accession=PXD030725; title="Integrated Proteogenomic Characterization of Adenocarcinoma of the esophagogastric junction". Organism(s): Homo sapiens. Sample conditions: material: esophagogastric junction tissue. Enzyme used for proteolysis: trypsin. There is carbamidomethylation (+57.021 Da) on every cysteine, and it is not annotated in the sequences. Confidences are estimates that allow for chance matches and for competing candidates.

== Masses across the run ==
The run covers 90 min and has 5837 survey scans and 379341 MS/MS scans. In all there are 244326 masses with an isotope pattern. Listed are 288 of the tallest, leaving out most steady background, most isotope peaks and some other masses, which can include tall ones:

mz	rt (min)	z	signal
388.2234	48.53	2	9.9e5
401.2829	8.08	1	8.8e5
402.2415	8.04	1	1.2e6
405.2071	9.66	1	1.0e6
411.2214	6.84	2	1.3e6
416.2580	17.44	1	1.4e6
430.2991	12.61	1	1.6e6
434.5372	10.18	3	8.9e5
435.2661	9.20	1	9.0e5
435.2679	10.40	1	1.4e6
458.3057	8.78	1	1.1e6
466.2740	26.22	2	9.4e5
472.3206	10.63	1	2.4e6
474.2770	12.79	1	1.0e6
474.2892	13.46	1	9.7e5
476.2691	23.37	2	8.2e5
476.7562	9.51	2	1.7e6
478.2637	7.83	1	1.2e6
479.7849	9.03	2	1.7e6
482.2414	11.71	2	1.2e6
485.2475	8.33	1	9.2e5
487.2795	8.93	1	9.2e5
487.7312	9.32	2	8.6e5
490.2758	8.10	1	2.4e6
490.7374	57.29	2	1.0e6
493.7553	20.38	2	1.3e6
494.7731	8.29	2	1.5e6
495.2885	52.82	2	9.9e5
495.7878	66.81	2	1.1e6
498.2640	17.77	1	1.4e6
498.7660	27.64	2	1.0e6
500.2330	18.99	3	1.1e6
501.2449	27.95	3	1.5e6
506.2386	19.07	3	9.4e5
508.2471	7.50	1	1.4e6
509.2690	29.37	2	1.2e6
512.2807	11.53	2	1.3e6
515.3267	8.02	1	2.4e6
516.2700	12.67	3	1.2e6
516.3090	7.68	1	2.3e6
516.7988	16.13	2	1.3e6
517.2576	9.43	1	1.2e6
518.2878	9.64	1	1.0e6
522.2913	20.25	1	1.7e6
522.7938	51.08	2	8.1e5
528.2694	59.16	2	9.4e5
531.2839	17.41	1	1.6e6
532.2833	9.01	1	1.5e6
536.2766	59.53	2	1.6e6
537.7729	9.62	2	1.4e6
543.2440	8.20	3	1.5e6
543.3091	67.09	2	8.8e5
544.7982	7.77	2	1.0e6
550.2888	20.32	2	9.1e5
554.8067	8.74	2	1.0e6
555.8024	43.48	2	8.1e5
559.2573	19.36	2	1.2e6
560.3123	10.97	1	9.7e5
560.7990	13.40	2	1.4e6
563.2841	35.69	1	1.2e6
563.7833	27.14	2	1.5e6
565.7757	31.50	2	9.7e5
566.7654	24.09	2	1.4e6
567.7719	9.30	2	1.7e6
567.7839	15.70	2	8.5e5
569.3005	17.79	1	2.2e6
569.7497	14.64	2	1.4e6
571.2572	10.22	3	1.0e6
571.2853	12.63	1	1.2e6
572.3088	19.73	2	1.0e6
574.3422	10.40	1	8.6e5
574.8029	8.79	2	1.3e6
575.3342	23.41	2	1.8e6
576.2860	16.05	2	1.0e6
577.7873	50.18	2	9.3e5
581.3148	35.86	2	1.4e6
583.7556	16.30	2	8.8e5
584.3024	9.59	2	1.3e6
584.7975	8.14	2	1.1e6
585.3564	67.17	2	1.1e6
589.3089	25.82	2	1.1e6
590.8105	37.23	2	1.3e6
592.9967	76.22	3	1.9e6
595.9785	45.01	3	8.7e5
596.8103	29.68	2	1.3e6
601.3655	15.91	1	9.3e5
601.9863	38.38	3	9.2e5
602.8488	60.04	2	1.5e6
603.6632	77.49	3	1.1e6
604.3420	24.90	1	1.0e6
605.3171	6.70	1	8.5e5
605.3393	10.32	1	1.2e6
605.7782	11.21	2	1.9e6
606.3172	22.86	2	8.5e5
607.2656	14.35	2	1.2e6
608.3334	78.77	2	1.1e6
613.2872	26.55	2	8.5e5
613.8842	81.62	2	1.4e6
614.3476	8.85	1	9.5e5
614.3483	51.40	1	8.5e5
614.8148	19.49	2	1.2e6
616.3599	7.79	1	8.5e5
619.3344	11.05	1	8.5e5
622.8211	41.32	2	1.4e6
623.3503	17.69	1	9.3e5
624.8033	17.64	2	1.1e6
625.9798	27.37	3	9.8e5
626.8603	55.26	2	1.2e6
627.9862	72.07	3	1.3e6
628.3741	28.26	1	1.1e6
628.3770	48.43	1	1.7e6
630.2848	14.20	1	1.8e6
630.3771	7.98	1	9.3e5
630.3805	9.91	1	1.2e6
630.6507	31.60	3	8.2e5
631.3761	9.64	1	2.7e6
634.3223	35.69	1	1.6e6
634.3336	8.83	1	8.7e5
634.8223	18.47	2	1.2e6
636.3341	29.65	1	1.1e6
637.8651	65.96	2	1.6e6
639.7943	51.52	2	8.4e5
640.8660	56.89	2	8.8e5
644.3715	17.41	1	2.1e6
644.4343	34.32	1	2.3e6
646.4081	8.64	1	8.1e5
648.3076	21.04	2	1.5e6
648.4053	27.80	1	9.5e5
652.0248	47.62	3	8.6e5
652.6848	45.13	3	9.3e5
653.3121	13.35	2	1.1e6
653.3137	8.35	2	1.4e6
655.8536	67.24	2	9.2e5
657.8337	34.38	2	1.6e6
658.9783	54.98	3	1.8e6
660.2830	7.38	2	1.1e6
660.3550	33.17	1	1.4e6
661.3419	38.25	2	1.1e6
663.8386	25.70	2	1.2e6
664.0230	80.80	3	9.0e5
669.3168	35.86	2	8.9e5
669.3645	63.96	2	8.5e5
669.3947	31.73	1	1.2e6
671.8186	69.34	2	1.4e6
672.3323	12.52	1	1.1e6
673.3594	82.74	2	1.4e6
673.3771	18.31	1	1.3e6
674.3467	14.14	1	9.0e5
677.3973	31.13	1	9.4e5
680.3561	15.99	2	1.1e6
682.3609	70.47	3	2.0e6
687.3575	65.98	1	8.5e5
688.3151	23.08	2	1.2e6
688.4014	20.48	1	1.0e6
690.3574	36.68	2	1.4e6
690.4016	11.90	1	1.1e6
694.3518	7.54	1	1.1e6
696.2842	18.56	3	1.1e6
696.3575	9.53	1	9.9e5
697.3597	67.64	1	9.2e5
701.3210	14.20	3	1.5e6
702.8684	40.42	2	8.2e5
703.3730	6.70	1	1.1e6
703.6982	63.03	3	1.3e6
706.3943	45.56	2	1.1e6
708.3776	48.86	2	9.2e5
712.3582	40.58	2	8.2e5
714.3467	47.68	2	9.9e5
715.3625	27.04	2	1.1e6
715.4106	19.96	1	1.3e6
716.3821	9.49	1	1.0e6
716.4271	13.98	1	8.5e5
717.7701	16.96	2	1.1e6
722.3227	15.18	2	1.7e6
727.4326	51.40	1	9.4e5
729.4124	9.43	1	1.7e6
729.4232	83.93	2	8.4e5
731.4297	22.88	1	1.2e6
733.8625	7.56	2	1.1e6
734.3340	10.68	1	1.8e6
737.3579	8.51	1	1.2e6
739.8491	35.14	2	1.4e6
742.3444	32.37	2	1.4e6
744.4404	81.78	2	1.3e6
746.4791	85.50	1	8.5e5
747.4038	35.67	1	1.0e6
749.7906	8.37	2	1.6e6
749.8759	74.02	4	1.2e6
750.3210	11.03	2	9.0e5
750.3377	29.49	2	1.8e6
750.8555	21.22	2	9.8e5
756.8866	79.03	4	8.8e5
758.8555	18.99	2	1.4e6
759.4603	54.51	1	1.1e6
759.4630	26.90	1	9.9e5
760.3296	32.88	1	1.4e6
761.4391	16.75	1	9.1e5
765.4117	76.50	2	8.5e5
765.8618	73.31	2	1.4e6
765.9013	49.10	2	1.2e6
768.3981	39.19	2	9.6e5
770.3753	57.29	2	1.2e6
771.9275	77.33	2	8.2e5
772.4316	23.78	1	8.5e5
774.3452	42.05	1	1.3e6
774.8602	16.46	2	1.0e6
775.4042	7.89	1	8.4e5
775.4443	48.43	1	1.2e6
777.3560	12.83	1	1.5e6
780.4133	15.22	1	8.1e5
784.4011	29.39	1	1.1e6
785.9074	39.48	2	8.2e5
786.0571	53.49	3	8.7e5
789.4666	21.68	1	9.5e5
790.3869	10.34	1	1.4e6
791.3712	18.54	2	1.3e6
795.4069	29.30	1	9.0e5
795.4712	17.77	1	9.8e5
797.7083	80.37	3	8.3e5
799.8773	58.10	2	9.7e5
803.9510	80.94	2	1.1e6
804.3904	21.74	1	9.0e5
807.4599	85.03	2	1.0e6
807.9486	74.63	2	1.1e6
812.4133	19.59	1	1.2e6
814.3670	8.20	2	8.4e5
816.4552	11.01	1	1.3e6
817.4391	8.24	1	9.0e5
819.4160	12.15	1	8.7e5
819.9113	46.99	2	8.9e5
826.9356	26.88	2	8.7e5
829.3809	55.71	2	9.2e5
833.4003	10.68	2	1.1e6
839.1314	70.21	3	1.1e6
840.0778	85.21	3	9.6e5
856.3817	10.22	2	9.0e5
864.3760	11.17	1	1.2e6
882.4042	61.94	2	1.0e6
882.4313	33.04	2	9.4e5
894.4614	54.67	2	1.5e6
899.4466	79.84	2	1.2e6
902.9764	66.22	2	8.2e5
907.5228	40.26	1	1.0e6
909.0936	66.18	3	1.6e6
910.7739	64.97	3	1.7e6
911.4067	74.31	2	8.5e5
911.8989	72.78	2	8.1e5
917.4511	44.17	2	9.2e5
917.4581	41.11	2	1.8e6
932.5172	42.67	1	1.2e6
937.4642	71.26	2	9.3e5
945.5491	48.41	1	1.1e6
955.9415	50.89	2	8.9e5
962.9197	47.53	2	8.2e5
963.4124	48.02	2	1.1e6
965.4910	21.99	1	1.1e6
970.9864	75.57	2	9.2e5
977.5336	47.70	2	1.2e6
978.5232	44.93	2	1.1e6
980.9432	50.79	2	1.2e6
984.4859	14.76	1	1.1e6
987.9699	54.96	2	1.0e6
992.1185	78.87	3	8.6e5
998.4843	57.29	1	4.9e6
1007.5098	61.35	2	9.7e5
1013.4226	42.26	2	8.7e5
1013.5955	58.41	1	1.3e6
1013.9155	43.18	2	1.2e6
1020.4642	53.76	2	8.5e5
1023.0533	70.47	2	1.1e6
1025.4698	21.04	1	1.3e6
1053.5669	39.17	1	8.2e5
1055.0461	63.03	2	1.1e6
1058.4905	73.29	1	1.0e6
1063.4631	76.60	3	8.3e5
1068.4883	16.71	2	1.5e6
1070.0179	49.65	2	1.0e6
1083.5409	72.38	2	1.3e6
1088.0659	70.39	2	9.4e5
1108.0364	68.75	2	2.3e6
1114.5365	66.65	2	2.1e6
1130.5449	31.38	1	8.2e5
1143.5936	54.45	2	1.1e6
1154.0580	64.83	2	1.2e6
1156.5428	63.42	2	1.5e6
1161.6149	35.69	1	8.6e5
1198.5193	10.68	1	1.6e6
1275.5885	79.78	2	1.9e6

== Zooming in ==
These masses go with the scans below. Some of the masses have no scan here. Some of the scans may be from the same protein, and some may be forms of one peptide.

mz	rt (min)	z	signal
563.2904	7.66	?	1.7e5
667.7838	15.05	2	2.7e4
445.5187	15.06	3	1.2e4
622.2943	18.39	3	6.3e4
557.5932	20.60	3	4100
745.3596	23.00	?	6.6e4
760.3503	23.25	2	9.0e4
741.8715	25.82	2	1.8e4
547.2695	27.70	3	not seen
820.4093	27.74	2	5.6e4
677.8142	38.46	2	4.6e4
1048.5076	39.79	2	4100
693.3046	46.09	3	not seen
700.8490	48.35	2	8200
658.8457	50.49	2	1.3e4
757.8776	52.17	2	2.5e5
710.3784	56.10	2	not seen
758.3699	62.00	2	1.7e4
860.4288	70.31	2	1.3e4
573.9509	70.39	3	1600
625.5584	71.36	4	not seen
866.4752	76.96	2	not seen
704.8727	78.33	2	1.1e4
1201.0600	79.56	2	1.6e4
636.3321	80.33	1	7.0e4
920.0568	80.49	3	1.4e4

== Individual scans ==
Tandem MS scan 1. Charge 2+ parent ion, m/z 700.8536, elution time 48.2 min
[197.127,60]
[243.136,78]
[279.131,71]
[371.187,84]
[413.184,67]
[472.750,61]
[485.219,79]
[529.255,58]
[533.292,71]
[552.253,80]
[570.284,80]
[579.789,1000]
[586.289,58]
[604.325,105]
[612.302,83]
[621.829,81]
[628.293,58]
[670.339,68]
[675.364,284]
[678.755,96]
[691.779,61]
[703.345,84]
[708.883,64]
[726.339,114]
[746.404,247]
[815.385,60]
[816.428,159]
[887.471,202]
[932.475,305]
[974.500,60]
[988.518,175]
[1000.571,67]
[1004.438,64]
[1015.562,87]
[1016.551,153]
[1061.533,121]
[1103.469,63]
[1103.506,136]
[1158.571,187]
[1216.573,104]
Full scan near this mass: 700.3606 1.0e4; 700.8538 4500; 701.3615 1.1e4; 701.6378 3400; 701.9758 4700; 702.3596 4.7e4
Assigned peaks: 533.292 (y5) | 604.325 (y6) | 675.364 (y7) | 746.404 (y8) | 932.475 (y9) | 1061.533 (y10) | 1158.571 (y11) | 579.789 (y11(2+)) | 243.136 (b2) | 726.339 (b6)
Possible peptides:
1) LEPEWAAAASEVK, probability 0.99
Source protein: Protein disulfide-isomerase A6 (PDIA6, Q15084)

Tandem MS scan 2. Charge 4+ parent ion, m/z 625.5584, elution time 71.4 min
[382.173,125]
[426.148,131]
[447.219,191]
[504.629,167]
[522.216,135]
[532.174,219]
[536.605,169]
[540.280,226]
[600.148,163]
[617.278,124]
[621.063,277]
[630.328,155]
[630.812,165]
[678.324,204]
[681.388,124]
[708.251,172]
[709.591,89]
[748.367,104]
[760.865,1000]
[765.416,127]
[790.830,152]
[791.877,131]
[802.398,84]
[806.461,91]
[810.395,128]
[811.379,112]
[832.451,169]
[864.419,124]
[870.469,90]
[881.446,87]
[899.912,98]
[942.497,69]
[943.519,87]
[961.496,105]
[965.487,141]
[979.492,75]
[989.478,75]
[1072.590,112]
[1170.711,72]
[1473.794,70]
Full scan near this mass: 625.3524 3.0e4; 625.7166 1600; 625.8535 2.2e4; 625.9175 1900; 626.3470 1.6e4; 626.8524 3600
Assigned peaks: 942.497 (y8) | 760.865 (y13(2+)) | 810.395 (y14(2+)) | 426.148 (b3) | 765.416 (b6) | 979.492 (b8) | 678.324 (y12-18(2+)) | 522.216 (b4-17) | 748.367 (b6-17) | 961.496 (b8-18) | 621.063 (parent-18(4+))
Possible peptides:
1) QCHLLLDVFNSTEHELTVSTR, probability 0.90
Source protein: Trafficking protein particle complex subunit 9 (TRAPPC9, Q96Q05)

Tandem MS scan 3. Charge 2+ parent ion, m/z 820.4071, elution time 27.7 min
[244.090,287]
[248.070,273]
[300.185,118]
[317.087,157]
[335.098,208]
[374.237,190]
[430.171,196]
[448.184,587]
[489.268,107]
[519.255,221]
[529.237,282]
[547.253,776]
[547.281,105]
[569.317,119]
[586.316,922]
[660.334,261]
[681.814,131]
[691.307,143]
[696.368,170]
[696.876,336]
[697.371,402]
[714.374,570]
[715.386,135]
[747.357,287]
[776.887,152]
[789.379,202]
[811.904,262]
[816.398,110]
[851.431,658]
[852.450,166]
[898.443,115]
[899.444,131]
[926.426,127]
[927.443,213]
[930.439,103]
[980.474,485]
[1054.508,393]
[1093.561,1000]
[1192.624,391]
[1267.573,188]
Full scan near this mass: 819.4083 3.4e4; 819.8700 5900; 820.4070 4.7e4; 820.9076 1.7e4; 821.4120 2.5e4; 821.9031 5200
Assigned peaks: 374.237 (y3) | 489.268 (y4) | 586.316 (y5) | 714.374 (y6) | 851.431 (y7) | 980.474 (y8) | 1093.561 (y9) | 547.281 (y9(2+)) | 1192.624 (y10) | 696.876 (y12(2+)) | 776.887 (y13(2+)) | 248.070 (b2) | 335.098 (b3) | 448.184 (b4) | 547.253 (b5) | 660.334 (b6) | 789.379 (b7) | 926.426 (b8) | 1054.508 (b9) | 747.357 (b13(2+)) | 696.368 (y6-18) | 317.087 (b3-18) | 430.171 (b4-18) | 529.237 (b5-18) | 681.814 (b12-18(2+)) | 519.255 (a5) | 898.443 (a8) | 811.904 (parent-17(2+)) | 899.444 (a8+i)
Possible peptides:
1) SCSLVLEHQPDNIK, probability 0.99
Source protein: Peptidyl-prolyl cis-trans isomerase FKBP8 (FKBP8, Q14318)

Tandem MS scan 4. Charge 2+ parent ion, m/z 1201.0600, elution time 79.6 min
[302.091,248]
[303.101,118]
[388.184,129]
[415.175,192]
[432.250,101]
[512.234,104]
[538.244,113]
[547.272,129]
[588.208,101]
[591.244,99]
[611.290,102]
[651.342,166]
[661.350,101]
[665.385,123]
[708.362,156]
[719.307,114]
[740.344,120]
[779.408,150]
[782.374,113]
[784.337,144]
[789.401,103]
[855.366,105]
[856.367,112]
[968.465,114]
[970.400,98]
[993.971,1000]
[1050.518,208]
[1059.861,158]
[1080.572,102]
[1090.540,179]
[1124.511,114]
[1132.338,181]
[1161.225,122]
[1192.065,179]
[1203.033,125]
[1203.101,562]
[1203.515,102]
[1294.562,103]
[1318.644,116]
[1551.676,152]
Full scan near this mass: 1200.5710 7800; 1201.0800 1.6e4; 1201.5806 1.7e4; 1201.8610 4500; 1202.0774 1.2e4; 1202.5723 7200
Assigned peaks: 432.250 (y4) | 547.272 (y5) | 789.401 (y7) | 1090.540 (y10) | 1318.644 (y12) | 993.971 (y18(2+)) | 1050.518 (y19(2+)) | 415.175 (b4) | 512.234 (b5) | 740.344 (b7) | 855.366 (b8) | 970.400 (b9) | 1192.065 (parent-18(2+)) | 856.367 (b8+i)
Possible peptides:
1) DGELPVEDDIDLSDVELDDLGK, probability 0.99
Source protein: Protein disulfide-isomerase A6 (PDIA6, Q15084)

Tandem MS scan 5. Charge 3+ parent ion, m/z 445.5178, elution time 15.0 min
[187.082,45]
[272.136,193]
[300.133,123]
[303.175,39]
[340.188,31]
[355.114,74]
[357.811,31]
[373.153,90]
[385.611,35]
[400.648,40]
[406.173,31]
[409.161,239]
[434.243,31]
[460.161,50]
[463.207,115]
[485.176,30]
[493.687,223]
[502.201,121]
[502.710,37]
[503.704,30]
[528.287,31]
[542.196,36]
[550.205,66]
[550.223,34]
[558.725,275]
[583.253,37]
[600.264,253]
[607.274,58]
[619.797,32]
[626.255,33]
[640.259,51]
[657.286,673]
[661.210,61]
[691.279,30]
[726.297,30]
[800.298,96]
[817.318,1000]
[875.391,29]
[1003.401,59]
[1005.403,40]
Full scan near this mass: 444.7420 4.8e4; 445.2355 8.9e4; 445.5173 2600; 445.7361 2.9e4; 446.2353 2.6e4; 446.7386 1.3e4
Assigned peaks: 303.175 (y2) | 463.207 (y3) | 600.264 (y4) | 657.286 (y5) | 817.318 (y6) | 409.161 (y6(2+)) | 1003.401 (y7) | 502.201 (y7(2+)) | 640.259 (y5-17) | 800.298 (y6-17) | 400.648 (y6-17(2+)) | 493.687 (y7-17(2+)) | 355.114 (internal CGH)
Possible peptides:
1) YAPWCGHCQR, probability 0.99
Source protein: Protein disulfide-isomerase A6 (PDIA6, Q15084)

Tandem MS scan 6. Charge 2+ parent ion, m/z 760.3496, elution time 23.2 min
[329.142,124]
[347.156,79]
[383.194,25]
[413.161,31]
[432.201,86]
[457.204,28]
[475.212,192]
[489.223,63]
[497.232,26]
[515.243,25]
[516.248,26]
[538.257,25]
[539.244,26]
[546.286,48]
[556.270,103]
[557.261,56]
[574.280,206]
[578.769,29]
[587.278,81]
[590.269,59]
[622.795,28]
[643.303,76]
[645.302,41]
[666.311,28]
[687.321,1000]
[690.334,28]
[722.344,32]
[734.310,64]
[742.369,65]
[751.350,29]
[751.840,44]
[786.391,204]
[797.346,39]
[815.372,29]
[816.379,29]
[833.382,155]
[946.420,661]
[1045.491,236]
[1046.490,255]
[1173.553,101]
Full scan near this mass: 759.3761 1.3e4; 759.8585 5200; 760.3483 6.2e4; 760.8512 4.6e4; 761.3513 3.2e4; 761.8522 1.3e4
Assigned peaks: 574.280 (y5) | 1045.491 (y9) | 1173.553 (y10) | 587.278 (y10(2+)) | 622.795 (y11(2+)) | 666.311 (y12(2+)) | 347.156 (b4) | 475.212 (b5) | 946.420 (b9) | 556.270 (y5-18) | 578.769 (y10-17(2+)) | 329.142 (b4-18) | 457.204 (b5-18) | 751.350 (parent-18(2+)) | 751.840 (parent-17(2+)) | 1046.490 (y9+i)
Possible peptides:
1) STSAQRDAELPSEE, probability 0.45
2) SDSGKVSTENGDAPR, probability 0.20
More than one peptide fits the precursor and some of the fragments.
Source protein: Reticulon-3 (RTN3, O95197), if the peptide is right

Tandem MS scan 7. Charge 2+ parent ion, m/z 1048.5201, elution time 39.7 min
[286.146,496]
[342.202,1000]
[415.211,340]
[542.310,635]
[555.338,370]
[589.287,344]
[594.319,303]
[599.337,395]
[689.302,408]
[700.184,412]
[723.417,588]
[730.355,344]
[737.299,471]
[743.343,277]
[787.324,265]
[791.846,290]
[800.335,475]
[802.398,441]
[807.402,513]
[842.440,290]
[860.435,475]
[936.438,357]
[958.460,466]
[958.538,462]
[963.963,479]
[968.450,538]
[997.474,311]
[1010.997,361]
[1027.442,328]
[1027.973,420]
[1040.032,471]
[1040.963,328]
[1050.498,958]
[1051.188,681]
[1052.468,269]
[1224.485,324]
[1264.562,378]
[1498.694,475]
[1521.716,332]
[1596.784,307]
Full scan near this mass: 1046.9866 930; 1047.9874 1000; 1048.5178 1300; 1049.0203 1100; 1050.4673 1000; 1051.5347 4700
Assigned peaks: 589.287 (y6) | 342.202 (b3) | 599.337 (b6) | 860.435 (b9) | 842.440 (b9-18)
Possible peptides:
1) LIDLGSSSSTSSTASLSGNSPK, probability 0.60
Source protein: Intersectin-2 (ITSN2, Q9NZM3), if the peptide is right

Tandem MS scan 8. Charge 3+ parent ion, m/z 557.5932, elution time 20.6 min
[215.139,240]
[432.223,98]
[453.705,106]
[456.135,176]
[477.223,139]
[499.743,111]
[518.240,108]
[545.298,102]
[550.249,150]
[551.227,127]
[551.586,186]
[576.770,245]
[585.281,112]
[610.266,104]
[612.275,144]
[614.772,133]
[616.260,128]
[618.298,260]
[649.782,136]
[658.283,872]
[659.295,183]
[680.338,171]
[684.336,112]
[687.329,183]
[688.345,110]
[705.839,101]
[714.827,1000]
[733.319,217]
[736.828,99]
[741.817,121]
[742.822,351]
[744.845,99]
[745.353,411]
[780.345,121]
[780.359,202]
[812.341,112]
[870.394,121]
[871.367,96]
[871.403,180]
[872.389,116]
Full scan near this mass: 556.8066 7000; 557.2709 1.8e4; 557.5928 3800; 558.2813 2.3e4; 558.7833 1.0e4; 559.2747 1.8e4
Assigned peaks: 432.223 (y3) | 618.298 (y4) | 733.319 (y5) | 870.394 (y6) | 499.743 (y7(2+)) | 614.772 (y9(2+)) | 658.283 (y10(2+)) | 714.827 (y11(2+)) | 649.782 (y10-17(2+)) | 518.240 (b9-18(2+)) | 215.139 (a2) | 551.586 (parent-18(3+))
Possible peptides:
1) EILSDDKHDWEQR, probability 0.99
Source protein: CLIP-associating protein 1 (CLASP1, Q7Z460)

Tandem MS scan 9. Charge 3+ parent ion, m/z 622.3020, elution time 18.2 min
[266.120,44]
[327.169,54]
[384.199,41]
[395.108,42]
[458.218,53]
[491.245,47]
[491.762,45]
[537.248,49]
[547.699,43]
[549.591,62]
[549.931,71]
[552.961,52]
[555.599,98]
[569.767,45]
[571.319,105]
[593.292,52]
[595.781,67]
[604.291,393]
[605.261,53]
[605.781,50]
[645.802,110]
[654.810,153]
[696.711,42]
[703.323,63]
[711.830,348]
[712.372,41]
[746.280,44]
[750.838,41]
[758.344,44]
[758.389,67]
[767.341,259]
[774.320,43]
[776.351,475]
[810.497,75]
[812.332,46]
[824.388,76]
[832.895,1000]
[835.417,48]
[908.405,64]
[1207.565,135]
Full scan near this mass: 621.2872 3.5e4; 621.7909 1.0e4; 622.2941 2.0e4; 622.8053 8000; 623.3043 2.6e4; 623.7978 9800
Assigned peaks: 571.319 (y5) | 491.245 (y9(2+)) | 1207.565 (y11) | 604.291 (y11(2+)) | 654.810 (y12(2+)) | 711.830 (y13(2+)) | 776.351 (y14(2+)) | 832.895 (y15(2+)) | 555.599 (y15(3+)) | 593.292 (y16(3+)) | 595.781 (y11-17(2+)) | 645.802 (y12-18(2+)) | 703.323 (y13-17(2+)) | 767.341 (y14-18(2+)) | 824.388 (y15-17(2+)) | 750.838 (b14-18(2+))
Possible peptides:
1) SILENTPESHADHSSLK, probability 0.90
Source protein: Intersectin-2 (ITSN2, Q9NZM3)

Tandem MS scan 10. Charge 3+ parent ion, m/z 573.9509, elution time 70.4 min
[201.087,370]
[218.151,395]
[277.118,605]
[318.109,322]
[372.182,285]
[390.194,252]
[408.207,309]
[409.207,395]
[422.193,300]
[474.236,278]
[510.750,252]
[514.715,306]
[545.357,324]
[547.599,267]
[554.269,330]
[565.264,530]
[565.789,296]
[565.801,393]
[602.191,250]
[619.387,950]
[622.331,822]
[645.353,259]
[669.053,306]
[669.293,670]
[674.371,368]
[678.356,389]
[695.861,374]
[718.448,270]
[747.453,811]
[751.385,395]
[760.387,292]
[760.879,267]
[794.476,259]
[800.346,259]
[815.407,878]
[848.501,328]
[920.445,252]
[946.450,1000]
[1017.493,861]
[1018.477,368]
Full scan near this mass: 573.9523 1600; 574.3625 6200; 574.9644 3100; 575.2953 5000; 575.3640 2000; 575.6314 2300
Assigned peaks: 218.151 (y2) | 565.264 (y5) | 678.356 (y6) | 815.407 (y7) | 408.207 (y7(2+)) | 946.450 (y8) | 1017.493 (y9) | 565.789 (y10(2+)) | 622.331 (y11(2+)) | 695.861 (y12(2+)) | 760.387 (y13(2+)) | 201.087 (b2) | 751.385 (y13-18(2+)) | 277.118 (internal EF)
Possible peptides:
1) AEEFILAMHLTDMAK, probability 0.99
Source protein: Intersectin-2 (ITSN2, Q9NZM3)

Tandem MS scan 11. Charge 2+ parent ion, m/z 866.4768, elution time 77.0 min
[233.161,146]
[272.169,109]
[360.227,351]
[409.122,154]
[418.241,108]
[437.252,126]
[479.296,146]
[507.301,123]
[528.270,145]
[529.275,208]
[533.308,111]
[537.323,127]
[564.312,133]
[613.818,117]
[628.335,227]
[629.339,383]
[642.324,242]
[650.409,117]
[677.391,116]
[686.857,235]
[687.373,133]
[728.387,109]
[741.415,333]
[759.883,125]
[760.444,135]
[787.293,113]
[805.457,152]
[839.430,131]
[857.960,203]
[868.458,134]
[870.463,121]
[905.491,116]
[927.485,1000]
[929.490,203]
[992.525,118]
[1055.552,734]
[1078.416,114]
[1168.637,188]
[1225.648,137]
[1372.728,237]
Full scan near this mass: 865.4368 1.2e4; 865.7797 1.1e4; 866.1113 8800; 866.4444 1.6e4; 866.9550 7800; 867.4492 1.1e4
Assigned peaks: 272.169 (y2) | 529.275 (y4) | 628.335 (y5) | 741.415 (y6) | 870.463 (y7) | 927.485 (y8) | 1055.552 (y9) | 528.270 (y9(2+)) | 1168.637 (y10) | 1225.648 (y11) | 1372.728 (y12) | 686.857 (y12(2+)) | 360.227 (b3) | 507.301 (b4) | 564.312 (b5) | 677.391 (b6) | 805.457 (b7) | 233.161 (a2) | 479.296 (a4) | 857.960 (parent-17(2+))
Possible peptides:
1) LFVFGLQGEIVEQPR, probability 0.99
Source protein: Trafficking protein particle complex subunit 9 (TRAPPC9, Q96Q05)

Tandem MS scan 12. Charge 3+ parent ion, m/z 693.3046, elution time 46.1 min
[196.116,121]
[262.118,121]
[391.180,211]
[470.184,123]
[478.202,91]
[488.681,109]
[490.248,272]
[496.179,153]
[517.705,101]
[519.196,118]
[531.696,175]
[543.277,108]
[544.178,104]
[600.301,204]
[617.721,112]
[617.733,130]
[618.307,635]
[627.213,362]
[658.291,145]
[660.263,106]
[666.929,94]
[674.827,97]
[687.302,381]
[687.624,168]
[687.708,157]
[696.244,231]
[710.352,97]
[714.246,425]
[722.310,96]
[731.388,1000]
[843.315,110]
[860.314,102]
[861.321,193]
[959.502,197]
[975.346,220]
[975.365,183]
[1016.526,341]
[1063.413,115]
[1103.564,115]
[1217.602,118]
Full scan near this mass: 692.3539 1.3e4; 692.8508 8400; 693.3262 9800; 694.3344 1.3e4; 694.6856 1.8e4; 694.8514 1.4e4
Assigned peaks: 391.180 (y3) | 490.248 (y4) | 618.307 (y5) | 731.388 (y6) | 959.502 (y8) | 1016.526 (y9) | 1103.564 (y10) | 1217.602 (y11) | 496.179 (b4) | 627.213 (b5) | 714.246 (b6) | 861.321 (b7) | 975.365 (b8) | 531.696 (b9(2+)) | 617.721 (b11(2+)) | 600.301 (y5-18) | 543.277 (y10-18(2+)) | 696.244 (b6-18) | 843.315 (b7-18) | 722.310 (b13-17(2+)) | 687.302 (parent-18(3+)) | 687.624 (parent-17(3+)) | 262.118 (internal FN)
Possible peptides:
1) NHDEMSFNSGDIIQVDEK, probability 0.99
Source protein: Intersectin-2 (ITSN2, Q9NZM3)

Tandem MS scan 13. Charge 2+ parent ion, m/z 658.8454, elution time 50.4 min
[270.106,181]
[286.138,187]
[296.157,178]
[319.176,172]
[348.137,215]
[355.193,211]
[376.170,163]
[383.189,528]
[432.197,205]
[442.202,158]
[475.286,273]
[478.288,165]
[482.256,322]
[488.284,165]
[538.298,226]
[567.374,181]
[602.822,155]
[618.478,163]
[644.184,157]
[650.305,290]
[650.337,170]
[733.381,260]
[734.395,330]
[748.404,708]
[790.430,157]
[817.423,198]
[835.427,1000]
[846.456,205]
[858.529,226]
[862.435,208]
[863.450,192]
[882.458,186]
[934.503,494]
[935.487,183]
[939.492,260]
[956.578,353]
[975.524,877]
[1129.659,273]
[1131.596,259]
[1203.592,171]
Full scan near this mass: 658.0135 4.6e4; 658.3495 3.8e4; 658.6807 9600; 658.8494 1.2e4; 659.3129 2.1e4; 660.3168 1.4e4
Assigned peaks: 733.381 (y6) | 862.435 (y7) | 975.524 (y8) | 1131.596 (y10) | 650.337 (parent-17(2+))
Possible peptides:
1) NAGVIELEACIK, probability 0.90
Source protein: Trafficking protein particle complex subunit 9 (TRAPPC9, Q96Q05)

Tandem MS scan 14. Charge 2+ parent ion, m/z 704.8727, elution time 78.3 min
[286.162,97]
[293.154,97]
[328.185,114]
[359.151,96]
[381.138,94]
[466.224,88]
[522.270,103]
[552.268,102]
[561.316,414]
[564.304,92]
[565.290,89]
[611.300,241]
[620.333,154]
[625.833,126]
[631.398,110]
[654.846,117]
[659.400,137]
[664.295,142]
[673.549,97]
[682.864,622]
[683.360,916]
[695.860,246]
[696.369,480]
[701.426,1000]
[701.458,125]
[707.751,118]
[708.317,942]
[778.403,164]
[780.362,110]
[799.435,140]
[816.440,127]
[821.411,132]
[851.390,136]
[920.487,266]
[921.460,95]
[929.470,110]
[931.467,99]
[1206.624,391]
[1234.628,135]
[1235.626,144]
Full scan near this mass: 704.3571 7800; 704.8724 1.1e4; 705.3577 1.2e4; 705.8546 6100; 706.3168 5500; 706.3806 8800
Assigned peaks: none made
Possible peptides: no peptide assigned

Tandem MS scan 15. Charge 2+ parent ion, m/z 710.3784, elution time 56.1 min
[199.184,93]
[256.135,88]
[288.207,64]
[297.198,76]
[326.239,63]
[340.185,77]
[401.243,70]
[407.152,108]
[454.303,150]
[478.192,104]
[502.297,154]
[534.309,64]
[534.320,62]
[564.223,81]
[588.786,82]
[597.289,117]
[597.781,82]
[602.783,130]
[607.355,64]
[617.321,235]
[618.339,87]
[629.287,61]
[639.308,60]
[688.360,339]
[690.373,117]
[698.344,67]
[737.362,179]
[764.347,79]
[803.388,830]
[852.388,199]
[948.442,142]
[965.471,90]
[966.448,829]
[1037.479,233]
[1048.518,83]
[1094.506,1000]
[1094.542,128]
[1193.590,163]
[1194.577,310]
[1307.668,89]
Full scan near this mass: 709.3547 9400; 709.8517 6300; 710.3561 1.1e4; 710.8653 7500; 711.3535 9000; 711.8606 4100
Assigned peaks: 288.207 (y2) | 502.297 (y4) | 617.321 (y5) | 688.360 (y6) | 803.388 (y7) | 966.448 (y8) | 1037.479 (y9) | 1094.506 (y10) | 1193.590 (y11) | 597.289 (y11(2+)) | 326.239 (b3) | 454.303 (b5) | 948.442 (y8-18) | 588.786 (y11-17(2+)) | 199.184 (a2) | 407.152 (internal GAYD)
Possible peptides:
1) LLVGAYDADVDIR, probability 0.99
Source protein: Ankyrin repeat domain-containing protein SOWAHC (SOWAHC, Q53LP3)

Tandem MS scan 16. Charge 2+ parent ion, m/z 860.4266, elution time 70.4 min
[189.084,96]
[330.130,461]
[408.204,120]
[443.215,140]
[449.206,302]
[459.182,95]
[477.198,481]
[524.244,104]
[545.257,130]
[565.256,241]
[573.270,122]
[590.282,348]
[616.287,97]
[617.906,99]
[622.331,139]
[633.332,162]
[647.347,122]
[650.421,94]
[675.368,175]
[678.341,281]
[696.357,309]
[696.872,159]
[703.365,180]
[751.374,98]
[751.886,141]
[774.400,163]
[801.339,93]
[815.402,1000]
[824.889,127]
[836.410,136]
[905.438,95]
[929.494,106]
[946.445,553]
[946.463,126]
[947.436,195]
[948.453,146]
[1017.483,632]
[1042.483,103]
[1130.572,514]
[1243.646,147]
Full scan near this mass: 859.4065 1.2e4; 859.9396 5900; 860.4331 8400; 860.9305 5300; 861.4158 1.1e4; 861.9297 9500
The same neutral mass as scan 10, in a different charge state and at about the same time. Shared peaks include that scan's y5, y6, y7, y7(2+), y8, y9 and y11(2+).
Assigned peaks: 565.256 (y5) | 678.341 (y6) | 815.402 (y7) | 408.204 (y7(2+)) | 946.445 (y8) | 1017.483 (y9) | 1130.572 (y10) | 1243.646 (y11) | 622.331 (y11(2+)) | 330.130 (b3) | 477.198 (b4) | 590.282 (b5) | 703.365 (b6) | 774.400 (b7) | 905.438 (b8) | 1042.483 (b9) | 751.374 (y13-18(2+)) | 751.886 (y13-17(2+)) | 459.182 (b4-18) | 675.368 (a6)
Possible peptides:
1) AEEFILAMHLTDMAK, probability 0.99
Source protein: Intersectin-2 (ITSN2, Q9NZM3)

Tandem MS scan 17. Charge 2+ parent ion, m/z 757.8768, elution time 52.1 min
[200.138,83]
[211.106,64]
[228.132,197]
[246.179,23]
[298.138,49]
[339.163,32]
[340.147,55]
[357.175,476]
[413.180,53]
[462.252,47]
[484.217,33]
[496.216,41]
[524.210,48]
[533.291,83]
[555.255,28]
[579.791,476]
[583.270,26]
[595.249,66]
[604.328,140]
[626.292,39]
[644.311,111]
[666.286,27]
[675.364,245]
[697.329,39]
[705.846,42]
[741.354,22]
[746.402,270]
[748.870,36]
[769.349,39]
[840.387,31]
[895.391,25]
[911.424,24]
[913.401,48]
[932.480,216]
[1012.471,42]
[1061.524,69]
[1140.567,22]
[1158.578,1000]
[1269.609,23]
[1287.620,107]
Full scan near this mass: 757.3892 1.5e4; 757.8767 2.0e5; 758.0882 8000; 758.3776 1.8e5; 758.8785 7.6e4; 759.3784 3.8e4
Relative to scan 1, the neutral mass is about 114.05 Da heavier. Shared peaks include scan 1's y5, y6, y7, y8, y9, y10, y11 and y11(2+). Moved by the same mass: scan 1's b2 to 357.175 (b3 here), b6 to 840.387 (b7 here).
Assigned peaks: 246.179 (y2) | 462.252 (y4) | 533.291 (y5) | 604.328 (y6) | 675.364 (y7) | 746.402 (y8) | 932.480 (y9) | 1061.524 (y10) | 1158.578 (y11) | 579.791 (y11(2+)) | 1287.620 (y12) | 644.311 (y12(2+)) | 228.132 (b2) | 357.175 (b3) | 583.270 (b5) | 769.349 (b6) | 840.387 (b7) | 911.424 (b8) | 1140.567 (y11-18) | 1269.609 (y12-18) | 211.106 (b2-17) | 339.163 (b3-18) | 340.147 (b3-17) | 200.138 (a2) | 741.354 (a6) | 748.870 (parent-18(2+)) | 413.180 (internal PEW) | 484.217 (internal PEWA) | 555.255 (internal PEWAA) | 626.292 (internal PEWAAA)
Possible peptides:
1) NLEPEWAAAASEVK, probability 0.99
Source protein: Protein disulfide-isomerase A6 (PDIA6, Q15084)

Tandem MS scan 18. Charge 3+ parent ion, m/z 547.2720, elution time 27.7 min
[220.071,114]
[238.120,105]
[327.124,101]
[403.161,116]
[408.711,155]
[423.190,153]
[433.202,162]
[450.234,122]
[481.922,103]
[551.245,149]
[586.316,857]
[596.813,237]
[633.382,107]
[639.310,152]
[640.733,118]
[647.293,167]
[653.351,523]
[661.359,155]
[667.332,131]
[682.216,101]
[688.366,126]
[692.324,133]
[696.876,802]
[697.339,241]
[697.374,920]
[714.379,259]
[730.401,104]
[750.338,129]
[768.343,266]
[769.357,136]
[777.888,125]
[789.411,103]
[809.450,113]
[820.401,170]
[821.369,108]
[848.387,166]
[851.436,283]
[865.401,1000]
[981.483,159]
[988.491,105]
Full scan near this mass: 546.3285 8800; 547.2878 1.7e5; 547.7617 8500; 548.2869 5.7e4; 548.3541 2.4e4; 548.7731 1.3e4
Same neutral mass as scan 3, in a different charge state and at about the same time. Recurring here: that scan's y5, y6, y7 and y12(2+).
Assigned peaks: 586.316 (y5) | 714.379 (y6) | 851.436 (y7) | 596.813 (y10(2+)) | 653.351 (y11(2+)) | 696.876 (y12(2+)) | 697.339 (y6-17) | 688.366 (y12-17(2+)) | 220.071 (a2) | 820.401 (parent(2+)) | 697.374 (y12(2+)+i)
Possible peptides:
1) SCSLVLEHQPDNIK, probability 0.90
Source protein: Peptidyl-prolyl cis-trans isomerase FKBP8 (FKBP8, Q14318)

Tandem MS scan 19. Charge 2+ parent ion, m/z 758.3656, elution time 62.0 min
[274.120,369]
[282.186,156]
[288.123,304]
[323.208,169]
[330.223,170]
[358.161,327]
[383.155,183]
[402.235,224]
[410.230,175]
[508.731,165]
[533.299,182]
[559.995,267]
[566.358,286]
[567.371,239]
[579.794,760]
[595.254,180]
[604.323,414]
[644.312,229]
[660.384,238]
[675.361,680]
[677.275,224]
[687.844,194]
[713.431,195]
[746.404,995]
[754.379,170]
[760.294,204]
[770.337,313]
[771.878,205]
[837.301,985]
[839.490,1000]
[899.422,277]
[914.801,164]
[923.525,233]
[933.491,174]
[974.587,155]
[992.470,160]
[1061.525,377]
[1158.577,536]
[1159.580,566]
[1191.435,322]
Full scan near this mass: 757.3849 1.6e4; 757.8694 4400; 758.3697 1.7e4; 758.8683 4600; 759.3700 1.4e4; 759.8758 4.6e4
Against scan 17, this peptide measures about 0.98 Da heavier. Recurring here: that scan's y5, y6, y7, y8, y10, y11, y11(2+) and y12(2+). Shifted by that mass: scan 17's b3 to 358.161, b6 to 770.337.
Assigned peaks: 533.299 (y5) | 604.323 (y6) | 675.361 (y7) | 746.404 (y8) | 1061.525 (y10) | 1158.577 (y11) | 579.794 (y11(2+)) | 644.312 (y12(2+)) | 358.161 (b3) | 770.337 (b6) | 1159.580 (y11+i)
Possible peptides:
1) N(+0.98)LEPEWAAAASEVK, probability 0.98
Source protein: Protein disulfide-isomerase A6 (PDIA6, Q15084)

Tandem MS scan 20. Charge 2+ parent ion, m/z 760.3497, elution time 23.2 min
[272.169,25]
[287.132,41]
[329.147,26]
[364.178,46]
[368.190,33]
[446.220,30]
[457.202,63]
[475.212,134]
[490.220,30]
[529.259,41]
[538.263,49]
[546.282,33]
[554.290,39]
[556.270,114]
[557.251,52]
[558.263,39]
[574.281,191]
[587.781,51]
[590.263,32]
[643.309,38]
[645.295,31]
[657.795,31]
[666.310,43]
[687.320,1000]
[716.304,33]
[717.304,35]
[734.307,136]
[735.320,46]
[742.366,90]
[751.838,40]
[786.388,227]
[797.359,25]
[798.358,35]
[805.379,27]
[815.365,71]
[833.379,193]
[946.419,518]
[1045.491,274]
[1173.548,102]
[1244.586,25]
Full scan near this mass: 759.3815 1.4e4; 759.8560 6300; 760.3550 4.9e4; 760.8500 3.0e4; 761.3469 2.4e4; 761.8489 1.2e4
Assigned peaks: 574.281 (y5) | 1045.491 (y9) | 1173.548 (y10) | 1244.586 (y11) | 666.310 (y12(2+)) | 475.212 (b5) | 946.419 (b9) | 556.270 (y5-18) | 657.795 (y12-17(2+)) | 329.147 (b4-18) | 457.202 (b5-18) | 751.838 (parent-17(2+))
Possible peptides:
1) STSAQRDAELPSEE, probability 0.70
2) SDSGKVSTENGDAPR, probability 0.10
More than one peptide fits the precursor and some of the fragments.
Source protein: Reticulon-3 (RTN3, O95197), if the peptide is right

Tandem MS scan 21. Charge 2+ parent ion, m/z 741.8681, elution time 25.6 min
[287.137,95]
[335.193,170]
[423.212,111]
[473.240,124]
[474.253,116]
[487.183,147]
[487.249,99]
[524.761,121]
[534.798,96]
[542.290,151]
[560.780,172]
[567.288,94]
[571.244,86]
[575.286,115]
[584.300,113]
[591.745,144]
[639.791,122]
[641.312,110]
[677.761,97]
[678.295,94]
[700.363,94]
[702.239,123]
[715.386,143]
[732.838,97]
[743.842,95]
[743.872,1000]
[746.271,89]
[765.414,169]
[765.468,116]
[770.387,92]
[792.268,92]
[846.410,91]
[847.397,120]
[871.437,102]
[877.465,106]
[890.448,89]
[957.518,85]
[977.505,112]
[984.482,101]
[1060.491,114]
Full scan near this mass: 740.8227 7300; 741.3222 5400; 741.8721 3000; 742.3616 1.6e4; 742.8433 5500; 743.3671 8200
Assigned peaks: 335.193 (y3) | 542.290 (b5) | 871.437 (b8)
Possible peptides:
1) KDVAQSLENYTSK, probability 0.90
Source protein: Trafficking protein particle complex subunit 9 (TRAPPC9, Q96Q05)

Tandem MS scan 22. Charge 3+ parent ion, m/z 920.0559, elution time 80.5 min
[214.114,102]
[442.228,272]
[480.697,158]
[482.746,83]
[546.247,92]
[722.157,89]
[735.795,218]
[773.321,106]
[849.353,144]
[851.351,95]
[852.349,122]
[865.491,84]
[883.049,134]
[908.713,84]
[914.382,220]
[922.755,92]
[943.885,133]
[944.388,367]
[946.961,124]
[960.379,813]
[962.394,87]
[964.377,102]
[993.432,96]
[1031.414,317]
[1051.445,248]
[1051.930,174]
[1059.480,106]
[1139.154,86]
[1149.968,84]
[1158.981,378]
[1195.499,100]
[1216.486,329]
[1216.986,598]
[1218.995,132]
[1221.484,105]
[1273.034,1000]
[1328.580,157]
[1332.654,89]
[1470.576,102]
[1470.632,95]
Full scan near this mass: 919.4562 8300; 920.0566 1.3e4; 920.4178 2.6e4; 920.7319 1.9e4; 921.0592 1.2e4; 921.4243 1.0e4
Assigned peaks: 960.379 (y7) | 480.697 (y7(2+)) | 1031.414 (y8) | 1470.576 (y11) | 735.795 (y11(2+)) | 943.885 (y14(2+)) | 993.432 (y15(2+)) | 1158.981 (y18(2+)) | 1216.486 (y19(2+)) | 1273.034 (y20(2+)) | 442.228 (b4) | 773.321 (b7) | 1149.968 (y18-18(2+)) | 914.382 (parent-17(3+)) | 1216.986 (y19(2+)+i)
Possible peptides:
1) NVLDSEDVWMVEFYAPW(+15.99)CGHCK, probability 0.55
2) NVLDSEDVWMVEFYAPWCGH(+15.99)CK, probability 0.20
3) NVLDSEDVWM(+15.99)VEFYAPWCGHCK, probability 0.10
4) NVLDSEDVWMVEFYAP(+15.99)WCGHCK, probability 0.10
These differ only in where the modification sits.
Source protein: Protein disulfide-isomerase A6 (PDIA6, Q15084)

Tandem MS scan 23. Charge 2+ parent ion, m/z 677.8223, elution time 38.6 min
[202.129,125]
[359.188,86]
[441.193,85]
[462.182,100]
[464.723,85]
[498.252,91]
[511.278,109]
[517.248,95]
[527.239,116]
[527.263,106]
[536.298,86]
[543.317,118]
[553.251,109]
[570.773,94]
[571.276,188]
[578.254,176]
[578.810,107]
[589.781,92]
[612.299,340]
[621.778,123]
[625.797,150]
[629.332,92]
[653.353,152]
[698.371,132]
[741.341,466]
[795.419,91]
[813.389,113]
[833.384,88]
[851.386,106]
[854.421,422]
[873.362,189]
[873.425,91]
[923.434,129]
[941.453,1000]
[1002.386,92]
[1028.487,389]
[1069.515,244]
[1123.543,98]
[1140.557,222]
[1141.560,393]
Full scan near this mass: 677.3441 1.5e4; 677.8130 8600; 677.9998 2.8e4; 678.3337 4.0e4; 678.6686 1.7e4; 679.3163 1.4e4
Assigned peaks: 498.252 (y4) | 612.299 (y5) | 741.341 (y6) | 854.421 (y7) | 941.453 (y8) | 1069.515 (y9) | 1140.557 (y10) | 570.773 (y10(2+)) | 923.434 (y8-18) | 1123.543 (y10-17)
Possible peptides:
1) DVAQSLENYTSK, probability 0.99
Source protein: Trafficking protein particle complex subunit 9 (TRAPPC9, Q96Q05)

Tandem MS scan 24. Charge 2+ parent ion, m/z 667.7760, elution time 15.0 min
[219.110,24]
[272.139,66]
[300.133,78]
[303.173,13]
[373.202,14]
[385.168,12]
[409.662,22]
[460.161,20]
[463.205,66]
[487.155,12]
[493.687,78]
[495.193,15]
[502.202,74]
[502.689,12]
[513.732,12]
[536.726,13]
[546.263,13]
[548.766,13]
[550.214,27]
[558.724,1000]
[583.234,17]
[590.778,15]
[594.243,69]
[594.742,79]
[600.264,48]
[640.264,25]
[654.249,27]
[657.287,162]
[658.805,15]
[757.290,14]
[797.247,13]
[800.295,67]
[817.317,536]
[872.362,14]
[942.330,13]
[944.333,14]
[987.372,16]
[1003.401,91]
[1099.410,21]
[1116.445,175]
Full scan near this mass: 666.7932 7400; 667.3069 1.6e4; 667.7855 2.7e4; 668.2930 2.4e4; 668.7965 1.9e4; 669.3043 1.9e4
The same neutral mass as scan 5, in a different charge state and at about the same time. Recurring here: scan 5's y2, y3, y4, y5, y6, y7 and y7(2+).
Assigned peaks: 303.173 (y2) | 463.205 (y3) | 600.264 (y4) | 657.287 (y5) | 817.317 (y6) | 1003.401 (y7) | 502.202 (y7(2+)) | 872.362 (b7) | 583.234 (y4-17) | 640.264 (y5-17) | 800.295 (y6-17) | 493.687 (y7-17(2+))
Possible peptides:
1) YAPWCGHCQR, probability 0.99
Source protein: Protein disulfide-isomerase A6 (PDIA6, Q15084)

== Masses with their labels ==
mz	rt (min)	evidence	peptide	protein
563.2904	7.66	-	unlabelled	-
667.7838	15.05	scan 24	YAPWCGHCQR	PDIA6
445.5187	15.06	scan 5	YAPWCGHCQR	PDIA6
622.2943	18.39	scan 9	SILENTPESHADHSSLK	ITSN2
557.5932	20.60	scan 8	EILSDDKHDWEQR	CLASP1
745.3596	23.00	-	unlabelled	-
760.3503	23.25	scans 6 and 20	STSAQRDAELPSEE (uncertain)	RTN3, if the peptide is right
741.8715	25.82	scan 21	KDVAQSLENYTSK	TRAPPC9
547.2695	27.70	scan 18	SCSLVLEHQPDNIK	FKBP8
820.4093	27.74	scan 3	SCSLVLEHQPDNIK	FKBP8
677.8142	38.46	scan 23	DVAQSLENYTSK	TRAPPC9
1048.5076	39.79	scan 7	LIDLGSSSSTSSTASLSGNSPK (uncertain)	ITSN2, if the peptide is right
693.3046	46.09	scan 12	NHDEMSFNSGDIIQVDEK	ITSN2
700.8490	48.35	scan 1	LEPEWAAAASEVK	PDIA6
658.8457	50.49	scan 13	NAGVIELEACIK	TRAPPC9
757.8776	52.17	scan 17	NLEPEWAAAASEVK	PDIA6
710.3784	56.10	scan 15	LLVGAYDADVDIR	SOWAHC
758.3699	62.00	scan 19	N(+0.98)LEPEWAAAASEVK	PDIA6
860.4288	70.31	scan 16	AEEFILAMHLTDMAK	ITSN2
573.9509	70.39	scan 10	AEEFILAMHLTDMAK	ITSN2
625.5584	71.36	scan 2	QCHLLLDVFNSTEHELTVSTR	TRAPPC9
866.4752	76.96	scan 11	LFVFGLQGEIVEQPR	TRAPPC9
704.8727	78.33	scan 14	unlabelled	-
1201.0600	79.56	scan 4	DGELPVEDDIDLSDVELDDLGK	PDIA6
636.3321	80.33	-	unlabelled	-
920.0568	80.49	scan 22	NVLDSEDVWMVEFYAPW(+15.99)CGHCK (site uncertain)	PDIA6

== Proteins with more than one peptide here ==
- Scans 1, 4, 5, 17, 19, 22 and 24: 5 peptides of Protein disulfide-isomerase A6 (PDIA6, Q15084). These scans cover residues 51-60, 173-208 and 416-437 of its 440 residues.
- Scans 2, 11, 13, 21 and 23: 5 peptides of Trafficking protein particle complex subunit 9 (TRAPPC9, Q96Q05). These scans cover residues 115-129, 339-350, 501-513 and 903-923 of its 1148 residues.
- Scans 9, 10, 12 and 16: 3 peptides of Intersectin-2 (ITSN2, Q9NZM3). These scans cover residues 299-313, 772-789 and 1363-1379 of its 1697 residues. Scan 7 may belong here too.